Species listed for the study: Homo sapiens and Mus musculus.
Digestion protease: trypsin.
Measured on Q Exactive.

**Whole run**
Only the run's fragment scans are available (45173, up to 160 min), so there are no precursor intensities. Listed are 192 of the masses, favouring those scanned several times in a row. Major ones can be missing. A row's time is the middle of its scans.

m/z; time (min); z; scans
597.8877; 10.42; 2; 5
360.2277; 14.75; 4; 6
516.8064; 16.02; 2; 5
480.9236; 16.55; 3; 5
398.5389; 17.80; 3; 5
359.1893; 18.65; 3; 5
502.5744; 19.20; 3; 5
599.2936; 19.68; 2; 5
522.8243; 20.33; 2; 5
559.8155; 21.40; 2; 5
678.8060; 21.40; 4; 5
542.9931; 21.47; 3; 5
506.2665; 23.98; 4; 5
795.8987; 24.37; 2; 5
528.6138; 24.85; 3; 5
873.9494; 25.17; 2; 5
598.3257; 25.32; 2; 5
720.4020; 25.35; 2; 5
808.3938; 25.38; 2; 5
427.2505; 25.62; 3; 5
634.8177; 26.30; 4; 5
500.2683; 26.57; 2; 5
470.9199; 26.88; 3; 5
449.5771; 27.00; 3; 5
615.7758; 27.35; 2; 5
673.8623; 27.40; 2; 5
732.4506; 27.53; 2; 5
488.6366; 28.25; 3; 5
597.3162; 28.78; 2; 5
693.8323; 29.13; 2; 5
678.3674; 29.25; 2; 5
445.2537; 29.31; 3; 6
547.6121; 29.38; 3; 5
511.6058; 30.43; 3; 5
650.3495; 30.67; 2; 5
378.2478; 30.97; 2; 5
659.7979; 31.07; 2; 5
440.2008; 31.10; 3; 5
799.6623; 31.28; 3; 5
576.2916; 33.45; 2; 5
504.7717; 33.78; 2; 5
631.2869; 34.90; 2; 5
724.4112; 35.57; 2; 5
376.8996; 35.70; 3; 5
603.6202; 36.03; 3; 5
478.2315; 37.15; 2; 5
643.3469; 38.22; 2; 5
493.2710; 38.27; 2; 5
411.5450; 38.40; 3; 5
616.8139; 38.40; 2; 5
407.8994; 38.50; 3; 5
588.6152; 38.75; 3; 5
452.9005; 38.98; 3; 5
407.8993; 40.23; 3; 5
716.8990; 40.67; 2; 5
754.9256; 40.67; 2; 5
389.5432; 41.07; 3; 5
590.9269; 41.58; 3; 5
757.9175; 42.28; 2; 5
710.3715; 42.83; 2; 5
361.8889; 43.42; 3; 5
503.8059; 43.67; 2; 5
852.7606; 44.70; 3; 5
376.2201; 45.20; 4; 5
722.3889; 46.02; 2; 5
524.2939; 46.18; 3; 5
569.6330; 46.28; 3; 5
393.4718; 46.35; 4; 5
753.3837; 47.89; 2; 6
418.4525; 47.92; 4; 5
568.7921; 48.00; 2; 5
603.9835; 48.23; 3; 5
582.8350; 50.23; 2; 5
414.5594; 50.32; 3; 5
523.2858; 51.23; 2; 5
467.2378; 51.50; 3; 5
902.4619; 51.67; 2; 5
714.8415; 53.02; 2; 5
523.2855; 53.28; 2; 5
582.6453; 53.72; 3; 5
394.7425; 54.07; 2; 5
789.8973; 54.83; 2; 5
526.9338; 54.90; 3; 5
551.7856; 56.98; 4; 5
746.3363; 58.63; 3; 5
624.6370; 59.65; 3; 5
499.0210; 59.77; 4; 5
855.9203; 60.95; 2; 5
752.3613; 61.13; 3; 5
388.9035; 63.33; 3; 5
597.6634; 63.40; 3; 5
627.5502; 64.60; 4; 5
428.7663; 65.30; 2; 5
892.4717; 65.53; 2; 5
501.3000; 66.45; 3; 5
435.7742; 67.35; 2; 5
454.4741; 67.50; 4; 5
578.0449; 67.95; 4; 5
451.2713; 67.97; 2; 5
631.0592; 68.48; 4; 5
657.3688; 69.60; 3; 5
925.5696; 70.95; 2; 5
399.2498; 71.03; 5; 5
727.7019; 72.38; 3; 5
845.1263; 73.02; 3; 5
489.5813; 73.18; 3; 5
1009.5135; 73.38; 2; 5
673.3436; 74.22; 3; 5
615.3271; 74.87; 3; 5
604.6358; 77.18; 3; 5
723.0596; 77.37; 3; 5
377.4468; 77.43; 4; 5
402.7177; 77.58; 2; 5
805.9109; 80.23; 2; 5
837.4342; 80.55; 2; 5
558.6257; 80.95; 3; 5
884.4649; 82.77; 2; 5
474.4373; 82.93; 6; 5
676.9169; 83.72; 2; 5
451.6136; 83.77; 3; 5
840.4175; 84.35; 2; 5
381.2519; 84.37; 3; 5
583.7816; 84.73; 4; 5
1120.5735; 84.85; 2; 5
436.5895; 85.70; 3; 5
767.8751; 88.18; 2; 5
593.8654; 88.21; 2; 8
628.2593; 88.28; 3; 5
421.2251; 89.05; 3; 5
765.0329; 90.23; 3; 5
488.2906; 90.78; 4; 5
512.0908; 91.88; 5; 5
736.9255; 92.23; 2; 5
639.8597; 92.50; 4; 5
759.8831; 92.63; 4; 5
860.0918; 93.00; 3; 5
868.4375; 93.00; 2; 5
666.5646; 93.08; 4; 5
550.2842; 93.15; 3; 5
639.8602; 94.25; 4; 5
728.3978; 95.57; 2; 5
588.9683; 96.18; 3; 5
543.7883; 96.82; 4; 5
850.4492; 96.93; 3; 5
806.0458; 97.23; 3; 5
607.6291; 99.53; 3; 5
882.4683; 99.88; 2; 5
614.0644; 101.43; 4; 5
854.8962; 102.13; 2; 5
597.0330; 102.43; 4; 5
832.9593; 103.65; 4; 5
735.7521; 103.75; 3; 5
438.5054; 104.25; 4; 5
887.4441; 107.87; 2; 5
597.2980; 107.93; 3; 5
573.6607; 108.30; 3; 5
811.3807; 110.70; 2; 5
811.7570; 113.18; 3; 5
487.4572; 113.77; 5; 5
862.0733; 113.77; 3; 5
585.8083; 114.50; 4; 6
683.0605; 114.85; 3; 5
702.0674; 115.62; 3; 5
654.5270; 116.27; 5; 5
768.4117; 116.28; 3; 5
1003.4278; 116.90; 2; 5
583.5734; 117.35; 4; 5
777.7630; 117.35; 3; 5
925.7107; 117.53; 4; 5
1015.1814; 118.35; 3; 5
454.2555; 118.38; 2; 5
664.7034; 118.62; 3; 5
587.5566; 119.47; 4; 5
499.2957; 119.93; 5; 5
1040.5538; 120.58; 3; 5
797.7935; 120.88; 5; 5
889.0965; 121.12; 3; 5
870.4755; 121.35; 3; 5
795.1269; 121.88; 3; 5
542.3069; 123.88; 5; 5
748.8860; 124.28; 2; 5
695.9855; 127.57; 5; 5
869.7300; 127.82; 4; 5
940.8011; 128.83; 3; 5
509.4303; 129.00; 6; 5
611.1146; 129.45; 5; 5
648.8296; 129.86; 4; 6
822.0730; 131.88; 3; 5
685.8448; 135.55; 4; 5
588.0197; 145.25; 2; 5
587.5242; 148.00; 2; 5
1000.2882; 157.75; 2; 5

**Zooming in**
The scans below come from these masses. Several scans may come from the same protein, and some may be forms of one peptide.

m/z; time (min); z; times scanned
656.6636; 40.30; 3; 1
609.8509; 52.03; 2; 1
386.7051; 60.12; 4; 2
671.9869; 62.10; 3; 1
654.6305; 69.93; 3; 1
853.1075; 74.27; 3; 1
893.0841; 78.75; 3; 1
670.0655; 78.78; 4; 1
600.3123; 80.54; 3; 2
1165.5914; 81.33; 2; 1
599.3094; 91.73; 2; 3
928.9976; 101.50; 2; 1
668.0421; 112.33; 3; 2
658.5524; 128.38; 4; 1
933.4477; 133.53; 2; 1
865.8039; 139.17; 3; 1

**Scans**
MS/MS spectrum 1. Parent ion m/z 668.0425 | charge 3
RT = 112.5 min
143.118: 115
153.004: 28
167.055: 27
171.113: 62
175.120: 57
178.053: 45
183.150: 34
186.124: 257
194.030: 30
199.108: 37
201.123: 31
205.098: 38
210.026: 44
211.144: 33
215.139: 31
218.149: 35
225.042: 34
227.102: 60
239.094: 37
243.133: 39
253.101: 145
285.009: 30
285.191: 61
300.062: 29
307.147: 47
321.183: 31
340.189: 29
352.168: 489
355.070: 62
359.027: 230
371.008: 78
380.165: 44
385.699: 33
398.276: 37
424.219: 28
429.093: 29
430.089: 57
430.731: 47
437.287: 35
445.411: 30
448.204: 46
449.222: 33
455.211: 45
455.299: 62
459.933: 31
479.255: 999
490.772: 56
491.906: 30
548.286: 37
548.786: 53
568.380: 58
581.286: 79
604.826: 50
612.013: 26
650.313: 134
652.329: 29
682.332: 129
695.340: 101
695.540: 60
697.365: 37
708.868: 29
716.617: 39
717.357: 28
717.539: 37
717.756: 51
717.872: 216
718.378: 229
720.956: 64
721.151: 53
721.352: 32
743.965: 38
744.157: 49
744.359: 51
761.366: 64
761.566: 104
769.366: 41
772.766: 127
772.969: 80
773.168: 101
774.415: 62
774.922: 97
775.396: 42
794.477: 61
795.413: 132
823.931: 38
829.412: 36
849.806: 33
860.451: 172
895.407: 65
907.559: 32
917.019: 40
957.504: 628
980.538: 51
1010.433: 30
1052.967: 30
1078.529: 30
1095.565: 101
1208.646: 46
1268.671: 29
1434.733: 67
Rank 1: AVGKVIPELN[+0.9840]GKLTGMAFR (99%)
What each peak is:
y13++ iso1 718.378
y13++ 717.872
y7+ 795.413
y6+ 682.332
a2+ 143.118
y10+ 1095.565
y14++ iso1 774.922
y5+ 581.286
y13+ 1434.733
b5+ 455.299
b2+ 171.113
y14++ 774.415
b8+ 794.477
b6+ 568.380
y1+ 175.120
y9++ 490.772
y9+ 980.538
y11++ 604.826
y11+ 1208.646
y10++ 548.286
b5-H2O+ 437.287
b9+ 907.559
y10-NH3+ 1078.529
y13-H2O++ 708.868

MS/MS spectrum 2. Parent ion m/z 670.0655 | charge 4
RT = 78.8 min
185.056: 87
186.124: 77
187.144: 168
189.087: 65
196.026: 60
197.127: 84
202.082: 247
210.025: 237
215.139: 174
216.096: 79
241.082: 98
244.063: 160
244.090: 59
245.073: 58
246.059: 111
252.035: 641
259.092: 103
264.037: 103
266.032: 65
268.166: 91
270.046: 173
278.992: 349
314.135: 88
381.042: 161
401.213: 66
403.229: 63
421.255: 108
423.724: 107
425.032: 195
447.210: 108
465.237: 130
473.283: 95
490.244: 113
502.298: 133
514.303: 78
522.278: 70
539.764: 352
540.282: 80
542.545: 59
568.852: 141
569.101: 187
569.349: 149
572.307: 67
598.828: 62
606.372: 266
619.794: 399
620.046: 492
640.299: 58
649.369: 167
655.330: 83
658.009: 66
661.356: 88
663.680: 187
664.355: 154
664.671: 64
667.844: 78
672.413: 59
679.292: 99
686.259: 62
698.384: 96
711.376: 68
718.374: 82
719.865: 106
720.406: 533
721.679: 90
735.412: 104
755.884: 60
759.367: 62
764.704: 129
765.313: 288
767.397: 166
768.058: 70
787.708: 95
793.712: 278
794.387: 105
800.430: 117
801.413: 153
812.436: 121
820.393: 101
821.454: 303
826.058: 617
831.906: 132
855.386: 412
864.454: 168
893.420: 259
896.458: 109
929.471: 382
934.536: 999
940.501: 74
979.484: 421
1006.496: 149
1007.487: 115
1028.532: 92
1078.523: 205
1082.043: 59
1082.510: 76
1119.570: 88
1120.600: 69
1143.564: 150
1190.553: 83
Rank 1: SNPSENEEKEAQSQLIKSDEMQR (99%)
What each peak is:
y21+++ 826.058
y21++++ iso1 620.046
y21++++ 619.794
y6+ 765.313
y20+++ 793.712
y7+ 893.420
b2+ 202.082
y13++ 767.397
y8+ 1006.496
y14++ 831.906
y19+++ 764.704
y7++ 447.210
y18+++ 721.679
y9+ 1119.570
b2-NH3+ 185.056
y11++ 667.844
Probable co-eluting peptide: TSGRVAVEEVDEEGKFVR, charge 3, m/z 669.68; its peaks: b2+ 189.087, y3+ 421.255, y5+ 606.372, y6+ 735.412, b8+ 800.430, y7+ 864.454, b9+ 929.471, y8+ 979.484, b10+ 1028.532, b11+ 1143.564

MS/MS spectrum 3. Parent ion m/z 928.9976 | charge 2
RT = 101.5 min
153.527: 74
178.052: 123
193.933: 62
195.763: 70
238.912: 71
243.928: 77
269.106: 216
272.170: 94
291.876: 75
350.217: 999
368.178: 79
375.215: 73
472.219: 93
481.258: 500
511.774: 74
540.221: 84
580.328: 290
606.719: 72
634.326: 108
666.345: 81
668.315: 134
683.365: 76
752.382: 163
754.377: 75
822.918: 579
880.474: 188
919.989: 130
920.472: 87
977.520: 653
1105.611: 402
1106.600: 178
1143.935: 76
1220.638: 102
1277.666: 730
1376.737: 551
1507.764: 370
Rank 1: VLHMVGDKPVFSFQPR (99%)
What each peak is:
b3+ 350.217
y11+ 1277.666
b9+ 977.520
y14++ 822.918
y12+ 1376.737
b4+ 481.258
y9+ 1105.611
y13+ 1507.764
b5+ 580.328
int. HM 269.106
b8+ 880.474
b7+ 752.382
precursor-H2O++ 919.989
y5+ 634.326
y10+ 1220.638
y2+ 272.170
precursor-NH3++ 920.472
y13++ 754.377

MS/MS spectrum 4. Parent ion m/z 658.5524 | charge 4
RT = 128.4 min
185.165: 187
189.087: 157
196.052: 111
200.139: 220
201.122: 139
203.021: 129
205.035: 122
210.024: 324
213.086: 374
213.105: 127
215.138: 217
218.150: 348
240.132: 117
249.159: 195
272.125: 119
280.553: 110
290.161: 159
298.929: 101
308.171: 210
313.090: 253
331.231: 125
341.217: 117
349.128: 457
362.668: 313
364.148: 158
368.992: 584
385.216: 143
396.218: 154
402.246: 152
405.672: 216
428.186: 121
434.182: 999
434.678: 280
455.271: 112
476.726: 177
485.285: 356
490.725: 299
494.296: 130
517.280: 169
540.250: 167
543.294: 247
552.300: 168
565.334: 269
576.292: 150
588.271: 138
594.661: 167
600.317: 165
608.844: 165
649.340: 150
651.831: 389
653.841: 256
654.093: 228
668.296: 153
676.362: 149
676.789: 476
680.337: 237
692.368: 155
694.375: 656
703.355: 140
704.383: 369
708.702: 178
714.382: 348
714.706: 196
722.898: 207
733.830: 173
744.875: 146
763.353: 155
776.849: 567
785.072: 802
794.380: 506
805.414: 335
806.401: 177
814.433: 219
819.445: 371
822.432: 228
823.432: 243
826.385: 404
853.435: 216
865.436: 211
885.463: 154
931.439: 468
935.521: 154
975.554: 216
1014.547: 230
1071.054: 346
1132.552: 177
Rank 1: GIHFC[+57.0215]HDLVSLC[+57.0215]NFHNYDNLR (99%)
What each peak is:
b7++ 434.182
y12++ 776.849
y6+ 794.380
y10++ 676.789
y7+ 931.439
y13++ 826.385
b8++ 490.725
y5+ 680.337
b3+ 308.171
b3-H2O+ 290.161
y3+ 402.246
y3-NH3+ 385.216
y9-NH3++ 588.271

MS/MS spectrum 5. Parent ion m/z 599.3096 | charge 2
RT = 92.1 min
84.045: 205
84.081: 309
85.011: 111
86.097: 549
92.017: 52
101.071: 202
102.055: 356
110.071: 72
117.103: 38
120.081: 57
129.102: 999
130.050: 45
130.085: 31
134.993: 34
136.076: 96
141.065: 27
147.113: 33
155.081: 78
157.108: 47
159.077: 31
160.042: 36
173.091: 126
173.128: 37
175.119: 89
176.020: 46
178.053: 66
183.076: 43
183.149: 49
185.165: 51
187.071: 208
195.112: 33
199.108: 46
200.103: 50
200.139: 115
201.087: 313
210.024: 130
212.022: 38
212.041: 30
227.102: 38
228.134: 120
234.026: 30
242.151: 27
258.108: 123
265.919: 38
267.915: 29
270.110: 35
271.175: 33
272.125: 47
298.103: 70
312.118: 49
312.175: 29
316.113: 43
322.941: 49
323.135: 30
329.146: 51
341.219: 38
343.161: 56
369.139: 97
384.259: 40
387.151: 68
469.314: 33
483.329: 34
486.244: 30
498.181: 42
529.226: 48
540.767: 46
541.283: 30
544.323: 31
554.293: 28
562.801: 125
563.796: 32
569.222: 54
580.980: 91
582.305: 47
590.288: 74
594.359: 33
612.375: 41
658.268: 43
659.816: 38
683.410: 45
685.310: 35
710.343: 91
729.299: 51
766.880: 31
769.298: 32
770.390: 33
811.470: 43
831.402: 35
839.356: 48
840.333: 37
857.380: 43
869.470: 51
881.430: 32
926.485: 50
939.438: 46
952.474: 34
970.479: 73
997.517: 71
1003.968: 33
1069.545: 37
Rank 1: QEERNTHKR (25%)
What each peak is:
E immonium 102.055
K-NH3 immonium 84.081
E-H2O immonium 84.045
a1+ 101.071
b2+ 258.108
b3-H2O+ 369.139
y1+ 175.119
H immonium 110.071
b3+ 387.151
b5++ 329.146
b4++ 272.125
y1-H2O+ 157.108
y6+ 811.470
y8+ 1069.545

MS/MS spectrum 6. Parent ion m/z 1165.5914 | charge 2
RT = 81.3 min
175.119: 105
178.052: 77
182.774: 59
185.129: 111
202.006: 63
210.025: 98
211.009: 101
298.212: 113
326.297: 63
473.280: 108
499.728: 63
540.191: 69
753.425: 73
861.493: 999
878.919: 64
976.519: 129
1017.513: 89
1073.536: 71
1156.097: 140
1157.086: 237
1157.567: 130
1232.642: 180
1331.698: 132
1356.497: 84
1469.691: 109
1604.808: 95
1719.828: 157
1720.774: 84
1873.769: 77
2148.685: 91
Rank 1: ALLANQDSGEVQQDPKYQGLR (99%)
What each peak is:
y7+ 861.493
precursor-NH3++ 1157.086
y10+ 1232.642
y15+ 1719.828
y11+ 1331.698
y8+ 976.519
b3+ 298.212
b2+ 185.129
b14+ 1469.691
y4+ 473.280
y1+ 175.119
y14+ 1604.808
y19++ 1073.536

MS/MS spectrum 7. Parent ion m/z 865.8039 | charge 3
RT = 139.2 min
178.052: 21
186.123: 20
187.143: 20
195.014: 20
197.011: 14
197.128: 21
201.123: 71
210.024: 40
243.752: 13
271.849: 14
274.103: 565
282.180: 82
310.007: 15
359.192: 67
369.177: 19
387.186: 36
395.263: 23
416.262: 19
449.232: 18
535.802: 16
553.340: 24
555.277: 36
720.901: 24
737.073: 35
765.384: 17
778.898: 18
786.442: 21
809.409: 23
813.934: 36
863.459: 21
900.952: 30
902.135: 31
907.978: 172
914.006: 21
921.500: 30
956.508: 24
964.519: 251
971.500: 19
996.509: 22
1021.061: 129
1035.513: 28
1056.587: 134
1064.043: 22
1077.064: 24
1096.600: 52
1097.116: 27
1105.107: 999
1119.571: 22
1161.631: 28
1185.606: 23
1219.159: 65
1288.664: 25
Rank 1: SADLPAIISTWQELRQLQEQIR (99%)
What each peak is:
y18++ 1105.107
b3+ 274.103
y15++ 964.519
y14++ 907.978
y17++ 1056.587
y16++ 1021.061
int. LPA 282.180
int. IS 201.123
a4+ 359.192
y20++ 1219.159
y18-NH3++ 1096.600
b4+ 387.186
y12++ 813.934
b6+ 555.277
y11++ 720.901
int. LPAI 395.263
y6+ 786.442
b4-H2O+ 369.177
y3+ 416.262
y8++ 535.802

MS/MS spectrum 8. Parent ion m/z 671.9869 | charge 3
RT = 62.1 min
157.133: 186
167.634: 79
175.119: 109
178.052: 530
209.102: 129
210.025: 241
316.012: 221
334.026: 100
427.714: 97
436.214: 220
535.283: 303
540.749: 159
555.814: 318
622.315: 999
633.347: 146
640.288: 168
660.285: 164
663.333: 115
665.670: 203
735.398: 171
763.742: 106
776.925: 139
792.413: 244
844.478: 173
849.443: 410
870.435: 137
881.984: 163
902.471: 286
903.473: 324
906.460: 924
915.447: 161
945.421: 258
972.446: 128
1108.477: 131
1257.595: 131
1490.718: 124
Rank 1: AGGSC[+57.0215]RAPSTYGGGLSVSSSR (99%)
What each peak is:
y6+ 622.315
y10+ 906.460
y9+ 849.443
y5+ 535.283
b10+ 945.421
y8+ 792.413
y4+ 436.214
y7+ 735.398
b7+ 660.285
y13+ 1257.595
b11+ 1108.477
y1+ 175.119

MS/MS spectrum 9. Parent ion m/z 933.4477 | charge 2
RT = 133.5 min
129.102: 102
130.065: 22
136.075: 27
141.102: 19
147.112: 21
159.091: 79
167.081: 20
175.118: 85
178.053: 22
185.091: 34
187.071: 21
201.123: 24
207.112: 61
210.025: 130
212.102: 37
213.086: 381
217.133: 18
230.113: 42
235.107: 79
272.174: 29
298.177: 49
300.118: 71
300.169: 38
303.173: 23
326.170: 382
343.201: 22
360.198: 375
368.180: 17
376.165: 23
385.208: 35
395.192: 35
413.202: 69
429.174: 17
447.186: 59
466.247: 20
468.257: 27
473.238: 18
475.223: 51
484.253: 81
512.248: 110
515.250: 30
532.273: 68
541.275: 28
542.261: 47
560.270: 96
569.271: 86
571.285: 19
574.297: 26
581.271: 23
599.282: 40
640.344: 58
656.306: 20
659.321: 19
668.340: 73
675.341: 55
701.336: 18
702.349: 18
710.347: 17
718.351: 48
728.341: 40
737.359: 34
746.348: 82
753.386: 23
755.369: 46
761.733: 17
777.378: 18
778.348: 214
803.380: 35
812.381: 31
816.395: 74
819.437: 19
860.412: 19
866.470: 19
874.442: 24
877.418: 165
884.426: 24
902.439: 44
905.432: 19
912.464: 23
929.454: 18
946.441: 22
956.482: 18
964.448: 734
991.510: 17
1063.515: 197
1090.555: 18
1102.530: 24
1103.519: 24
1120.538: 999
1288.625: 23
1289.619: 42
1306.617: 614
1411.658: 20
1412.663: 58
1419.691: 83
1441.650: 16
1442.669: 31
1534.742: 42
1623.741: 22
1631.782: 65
Rank 1: FSPDLWGVSVCTVDGQR (99%)
What each peak is:
y11+ 1120.538
y9+ 964.448
y12+ 1306.617
int. PDL 326.170
int. PD 213.086
y3+ 360.198
y7+ 778.348
y10+ 1063.515
y8+ 877.418
int. PDLW 512.248
b5+ 560.270
int. PDLWG 569.271
y1+ 175.118
y13+ 1419.691
b6+ 746.348
W immonium 159.091
b2+ 235.107
y15++ 816.395
int. PDLWGV 668.340
int. SPD 300.118
int. SPDL 413.202
a5+ 532.273
y15+ 1631.782
a2+ 207.112
b4+ 447.186
y6+ 675.341
y4+ 475.223
a6+ 718.351
b5-H2O+ 542.261
b8+ 902.439
y14+ 1534.742
b6-H2O+ 728.341
int. LW 300.169
b7+ 803.380
int. SP 185.091
int. LW-CO 272.174
y5+ 574.297
int. TV 201.123
y11-NH3+ 1103.519
y11-H2O+ 1102.530
a8+ 874.442
b8-H2O+ 884.426
y2+ 303.173
y9-H2O+ 946.441
int. SP-H2O 167.081
y13++ 710.347
b4-H2O+ 429.174

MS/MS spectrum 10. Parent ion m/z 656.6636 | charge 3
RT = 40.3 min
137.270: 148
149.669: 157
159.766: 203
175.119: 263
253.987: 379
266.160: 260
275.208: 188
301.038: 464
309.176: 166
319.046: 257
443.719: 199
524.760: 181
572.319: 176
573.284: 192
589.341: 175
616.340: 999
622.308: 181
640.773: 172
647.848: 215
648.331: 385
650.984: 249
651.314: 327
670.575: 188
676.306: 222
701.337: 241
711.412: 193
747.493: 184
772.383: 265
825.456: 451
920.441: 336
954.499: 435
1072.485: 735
Rank 1: KSLDEQANQENDALHKK (99%)
What each peak is:
y7+ 825.456
y8+ 954.499
y16++ 920.441
precursor-NH3+++ iso1 651.314
b7+ 772.383
precursor-NH3+++ 650.984
b8++ 443.719
y6+ 711.412
b5+ 573.284
y2+ 275.208

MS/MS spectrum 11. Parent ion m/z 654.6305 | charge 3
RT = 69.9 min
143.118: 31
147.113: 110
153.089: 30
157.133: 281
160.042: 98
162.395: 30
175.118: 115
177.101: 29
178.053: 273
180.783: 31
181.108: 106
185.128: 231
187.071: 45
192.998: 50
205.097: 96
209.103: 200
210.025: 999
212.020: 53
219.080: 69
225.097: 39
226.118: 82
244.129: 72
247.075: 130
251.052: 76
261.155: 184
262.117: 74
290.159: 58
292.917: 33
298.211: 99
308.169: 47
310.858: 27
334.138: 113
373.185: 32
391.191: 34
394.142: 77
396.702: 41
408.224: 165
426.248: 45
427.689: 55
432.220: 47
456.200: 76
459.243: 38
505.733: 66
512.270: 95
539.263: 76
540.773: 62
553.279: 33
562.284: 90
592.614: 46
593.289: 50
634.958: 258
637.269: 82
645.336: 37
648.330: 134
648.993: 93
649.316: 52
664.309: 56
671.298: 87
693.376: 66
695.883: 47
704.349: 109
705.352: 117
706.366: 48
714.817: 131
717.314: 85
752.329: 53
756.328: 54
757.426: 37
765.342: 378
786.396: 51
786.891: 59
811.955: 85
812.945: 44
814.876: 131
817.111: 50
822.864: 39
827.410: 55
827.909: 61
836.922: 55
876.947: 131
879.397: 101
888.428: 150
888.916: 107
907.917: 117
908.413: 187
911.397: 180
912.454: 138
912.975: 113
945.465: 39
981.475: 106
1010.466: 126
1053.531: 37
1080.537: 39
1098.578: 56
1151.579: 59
Rank 1: FGEVTSASNC[+57.0215]TDFQSRR (99%)
What each peak is:
y13++ 765.342
y16++ iso1 908.413
y12++ 714.817
y14++ 814.876
y16++ 907.917
y1+ 175.118
b3+ 334.138
y15++ 879.397
b2+ 205.097
y11++ 671.298
y5+ 693.376
y13-H2O++ 756.328
a2+ 177.101

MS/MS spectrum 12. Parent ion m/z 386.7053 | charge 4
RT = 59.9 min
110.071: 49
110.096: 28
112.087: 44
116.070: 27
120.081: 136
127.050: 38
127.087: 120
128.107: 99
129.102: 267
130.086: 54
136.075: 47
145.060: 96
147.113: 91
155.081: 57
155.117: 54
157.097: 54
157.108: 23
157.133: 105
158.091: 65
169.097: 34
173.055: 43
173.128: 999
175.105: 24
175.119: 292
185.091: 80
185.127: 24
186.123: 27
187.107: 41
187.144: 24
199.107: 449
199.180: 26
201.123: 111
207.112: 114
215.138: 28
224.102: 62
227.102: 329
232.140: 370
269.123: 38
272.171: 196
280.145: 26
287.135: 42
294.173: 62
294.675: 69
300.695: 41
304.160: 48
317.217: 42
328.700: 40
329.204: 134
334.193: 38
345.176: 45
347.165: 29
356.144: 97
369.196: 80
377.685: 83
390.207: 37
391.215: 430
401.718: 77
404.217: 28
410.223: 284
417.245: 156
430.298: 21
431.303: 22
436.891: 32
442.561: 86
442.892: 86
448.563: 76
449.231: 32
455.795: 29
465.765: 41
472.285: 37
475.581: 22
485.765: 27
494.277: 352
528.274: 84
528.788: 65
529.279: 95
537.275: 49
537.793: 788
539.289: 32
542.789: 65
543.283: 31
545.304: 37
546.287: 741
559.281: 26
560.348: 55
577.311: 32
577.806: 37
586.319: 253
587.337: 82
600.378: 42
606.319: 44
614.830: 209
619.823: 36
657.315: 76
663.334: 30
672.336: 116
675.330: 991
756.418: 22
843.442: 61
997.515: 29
Rank 1: TVDGPSGKLWRDGR (99%)
What each peak is:
a2+ 173.128
y9++ 537.793
y10+++ 391.215
y2+ 232.140
y8++ 494.277
y1+ 175.119
y11+++ 410.223
y10++ 586.319
y11++ 614.830
int. GP-CO 127.087
y12++ 672.336
b2+ 201.123
int. SG 145.060
y9-NH3++ 529.279
int. PS 185.091
y6++ 401.718
y12+++ 448.563
y1-NH3+ 158.091
y9-H2O++ 528.788
int. GP 155.081
int. PS-CO 157.097
y5++ 345.176
R-NH3 immonium 112.087
y11-NH3++ 606.319
int. DG 173.055
y7++ 465.765
int. SG-H2O 127.050
y10-NH3++ 577.806
y10-H2O++ 577.311
y12-H2O++ 663.334
y3+ 347.165
int. GK 186.123
y8-NH3++ 485.765
y1-H2O+ 157.108

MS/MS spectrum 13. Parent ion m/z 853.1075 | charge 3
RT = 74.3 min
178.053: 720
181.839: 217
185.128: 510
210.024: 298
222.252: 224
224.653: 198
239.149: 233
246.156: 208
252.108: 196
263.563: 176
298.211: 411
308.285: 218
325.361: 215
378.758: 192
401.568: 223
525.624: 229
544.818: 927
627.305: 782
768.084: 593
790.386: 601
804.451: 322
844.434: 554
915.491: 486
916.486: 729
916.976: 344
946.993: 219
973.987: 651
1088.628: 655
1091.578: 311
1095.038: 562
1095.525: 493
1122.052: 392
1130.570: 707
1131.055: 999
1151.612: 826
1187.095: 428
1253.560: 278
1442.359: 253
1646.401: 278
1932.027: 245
Against scan 6, the neutral mass is about 227.13 Da heavier. Shared peaks include that scan's b2+ and b3+. Moved by the same mass, divided by the ion's charge: that scan's y7+ to 1088.628 (y9+ here), y19++ to 1187.095 (y21++ here).
Rank 1: ALLANQDSGEVQQDPKYQGLRAR (90%)
What each peak is:
y9++ 544.818
y16++ 916.486
y20++ 1130.570
y9+ 1088.628
y17++ 973.987
y19++ 1095.038
y14++ 844.434
b2+ 185.128
y21++ 1187.095
b3+ 298.211
y20-NH3++ 1122.052
y2+ 246.156

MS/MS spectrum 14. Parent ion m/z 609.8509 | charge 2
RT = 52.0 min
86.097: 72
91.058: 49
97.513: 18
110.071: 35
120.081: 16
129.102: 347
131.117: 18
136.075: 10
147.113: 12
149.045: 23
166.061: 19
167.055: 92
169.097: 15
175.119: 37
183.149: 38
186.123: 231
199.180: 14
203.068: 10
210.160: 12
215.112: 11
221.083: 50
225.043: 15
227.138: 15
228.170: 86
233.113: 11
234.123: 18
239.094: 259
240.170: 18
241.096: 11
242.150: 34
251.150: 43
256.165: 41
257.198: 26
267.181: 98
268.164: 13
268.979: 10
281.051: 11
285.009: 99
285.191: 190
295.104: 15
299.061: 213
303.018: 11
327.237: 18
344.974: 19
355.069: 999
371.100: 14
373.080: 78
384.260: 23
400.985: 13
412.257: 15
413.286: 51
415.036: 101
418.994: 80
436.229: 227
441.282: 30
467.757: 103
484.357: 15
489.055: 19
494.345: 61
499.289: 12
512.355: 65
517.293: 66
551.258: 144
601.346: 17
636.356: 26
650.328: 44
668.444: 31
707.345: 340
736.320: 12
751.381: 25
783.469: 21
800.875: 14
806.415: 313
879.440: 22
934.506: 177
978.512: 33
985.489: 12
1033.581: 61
Rank 1: GKVKVGVN[+0.9840]GFGR (99%)
What each peak is:
y7+ 707.345
y8+ 806.415
b2+ 186.123
y4+ 436.229
b3+ 285.191
y9+ 934.506
y5+ 551.258
y9++ 467.757
b3-H2O+ 267.181
int. KV 228.170
y10++ 517.293
b5+ 512.355
b5-H2O+ 494.345
y10+ 1033.581
b4+ 413.286
y6+ 650.328
int. VGV 256.165
y1+ 175.119
b7+ 668.444
a3+ 257.198
int. VKVG 384.260
b8+ 783.469
int. VKV 327.237
F immonium 120.081
a5+ 484.357
b2-NH3+ 169.097
b3-NH3+ 268.164
y2-NH3+ 215.112

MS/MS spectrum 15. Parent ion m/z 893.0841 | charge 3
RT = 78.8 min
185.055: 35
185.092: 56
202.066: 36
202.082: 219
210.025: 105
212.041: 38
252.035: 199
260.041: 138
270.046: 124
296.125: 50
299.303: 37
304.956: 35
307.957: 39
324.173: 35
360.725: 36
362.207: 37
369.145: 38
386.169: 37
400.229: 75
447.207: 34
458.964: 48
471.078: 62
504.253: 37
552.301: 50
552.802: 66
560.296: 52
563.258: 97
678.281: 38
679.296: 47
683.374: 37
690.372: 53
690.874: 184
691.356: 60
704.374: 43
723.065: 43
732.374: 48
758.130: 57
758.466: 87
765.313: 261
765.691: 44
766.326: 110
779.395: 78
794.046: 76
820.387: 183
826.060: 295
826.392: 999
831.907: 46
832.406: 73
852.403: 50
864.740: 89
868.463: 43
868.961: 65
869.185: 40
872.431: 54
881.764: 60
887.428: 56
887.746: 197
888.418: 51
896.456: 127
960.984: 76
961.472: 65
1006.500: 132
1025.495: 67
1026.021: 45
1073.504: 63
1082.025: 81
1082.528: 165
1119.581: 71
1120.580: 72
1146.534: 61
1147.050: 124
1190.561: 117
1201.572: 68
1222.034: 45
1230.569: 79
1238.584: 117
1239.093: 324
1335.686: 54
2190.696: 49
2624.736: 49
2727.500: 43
The same neutral mass as scan 2, in a different charge state and at about the same time. Recurring here: scan 2's b2+, y6+, y7++, y8+, y9+, y14++ and y21+++.
Rank 1: SNPSENEEKEAQSQLIKSDEMQR (90%)
What each peak is:
y21++ iso1 1239.093
y21+++ 826.060
y6+ 765.313
b2+ 202.082
y18++ iso1 1082.528
y8+ 1006.500
y21++ 1238.584
y4+ 563.258
y18++ 1082.025
y14++ iso1 832.406
y9+ iso1 1120.580
y9+ 1119.581
y18-NH3++ 1073.504
y19++ 1146.534
y15-NH3++ 887.428
y9++ 560.296
y14++ 831.907
y5+ 678.281
b4-NH3+ 369.145
b4+ 386.169
b2-NH3+ 185.055
y7++ 447.207

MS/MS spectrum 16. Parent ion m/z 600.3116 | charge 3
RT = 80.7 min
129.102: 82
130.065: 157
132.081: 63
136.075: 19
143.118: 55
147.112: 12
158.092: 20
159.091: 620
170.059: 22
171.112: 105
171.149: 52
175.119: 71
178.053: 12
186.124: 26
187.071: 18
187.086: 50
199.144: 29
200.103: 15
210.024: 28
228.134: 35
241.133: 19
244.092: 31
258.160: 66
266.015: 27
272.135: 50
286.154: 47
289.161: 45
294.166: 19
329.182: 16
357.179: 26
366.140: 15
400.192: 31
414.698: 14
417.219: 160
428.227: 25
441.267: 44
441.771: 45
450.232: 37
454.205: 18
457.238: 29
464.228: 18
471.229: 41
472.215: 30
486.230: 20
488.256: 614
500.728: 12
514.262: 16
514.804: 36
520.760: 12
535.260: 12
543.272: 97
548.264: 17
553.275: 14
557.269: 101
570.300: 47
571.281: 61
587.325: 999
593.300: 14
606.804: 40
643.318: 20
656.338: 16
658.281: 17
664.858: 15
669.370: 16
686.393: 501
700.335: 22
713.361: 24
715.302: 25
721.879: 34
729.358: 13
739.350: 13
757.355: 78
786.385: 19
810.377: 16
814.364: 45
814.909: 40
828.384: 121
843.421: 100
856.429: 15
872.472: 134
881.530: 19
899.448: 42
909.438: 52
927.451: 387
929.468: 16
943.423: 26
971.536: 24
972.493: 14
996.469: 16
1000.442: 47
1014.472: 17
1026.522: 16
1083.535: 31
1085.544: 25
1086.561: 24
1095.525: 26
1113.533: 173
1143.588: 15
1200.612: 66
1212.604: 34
Rank 1: LGGEGGKGGDVWVVAQNR (99%)
What each peak is:
y5+ 587.325
W immonium 159.091
y4+ 488.256
y6+ 686.393
b11+ 927.451
b12+ 1113.533
y3+ 417.219
y7+ 872.472
b10+ 828.384
b2+ 171.112
b12++ 557.269
y17++ 843.421
y1+ 175.119
y11+ 1200.612
int. VW-CO 258.160
a2+ 143.118
int. VV-CO 171.149
b11-H2O+ 909.438
y2-NH3+ 272.135
int. VW 286.154
y5-NH3+ 570.300
y2+ 289.161
b13++ 606.804
y16++ 814.909
b3+ 228.134
y14++ 721.879
b13+ 1212.604
y3-NH3+ 400.192
int. GGE 244.092
int. VV 199.144
b4+ 357.179
b12-H2O+ 1095.525
int. GK 186.124
y7-NH3++ 428.227
y8+ 971.536
b9+ 713.361
y9+ 1086.561
y1-NH3+ 158.092
y5++ 294.166
int. GE 187.071
b11++ 464.228
b12-H2O++ 548.264
b8+ 656.338
y6-NH3+ 669.370
b10-H2O+ 810.377
a4+ 329.182
int. AQ 200.103
y10+ 1143.588
y12++ 664.858
b10++ 414.698

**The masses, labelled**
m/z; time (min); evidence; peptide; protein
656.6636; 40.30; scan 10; KSLDEQANQENDALHKK; GTPBP10
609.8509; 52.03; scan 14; GKVKVGVN[+0.9840]GFGR; GAPDH
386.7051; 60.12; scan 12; TVDGPSGKLWRDGR; GAPDH
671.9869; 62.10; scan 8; AGGSC[+57.0215]RAPSTYGGGLSVSSSR; KRT14 (or a close relative), a contaminant
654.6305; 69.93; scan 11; FGEVTSASNC[+57.0215]TDFQSRR; SARS2
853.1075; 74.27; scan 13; ALLANQDSGEVQQDPKYQGLRAR; SARS2
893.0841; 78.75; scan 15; SNPSENEEKEAQSQLIKSDEMQR; DNAJC3
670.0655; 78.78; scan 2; SNPSENEEKEAQSQLIKSDEMQR; DNAJC3
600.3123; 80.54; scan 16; LGGEGGKGGDVWVVAQNR; GTPBP10
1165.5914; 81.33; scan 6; ALLANQDSGEVQQDPKYQGLR; SARS2
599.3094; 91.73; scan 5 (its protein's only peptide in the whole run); QEERNTHKR (only a guess); Uncharacterized protein (Q8C9F4), if the peptide is right (rests on one peptide)
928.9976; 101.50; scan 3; VLHMVGDKPVFSFQPR; SARS2
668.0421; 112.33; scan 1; AVGKVIPELN[+0.9840]GKLTGMAFR; GAPDH
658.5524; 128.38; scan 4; GIHFC[+57.0215]HDLVSLC[+57.0215]NFHNYDNLR; GLS
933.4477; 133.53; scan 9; FSPDLWGVSVCTVDGQR; GLS
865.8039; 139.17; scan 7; SADLPAIISTWQELRQLQEQIR; SARS2

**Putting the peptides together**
- Scans 1, 12 and 14: 3 peptides of Glyceraldehyde-3-phosphate dehydrogenase (GAPDH, P04406). These scans cover residues 2-13, 187-200 and 216-234 of its 335 residues.
- Scans 3, 6, 7, 11 and 13: 5 peptides of Serine--tRNA ligase, mitochondrial (SARS2, Q9NP81). These scans cover residues 83-104, 119-141, 188-203 and 416-432 of its 518 residues.
- Scans 4 and 9: 2 peptides of Glutaminase kidney isoform, mitochondrial (GLS, O94925). These scans cover residues 256-272 and 514-534 of its 669 residues.
- Scans 10 and 16: 2 peptides of GTP-binding protein 10 (GTPBP10, A4D1E9). These scans cover residues 35-52 and 341-357 of its 387 residues.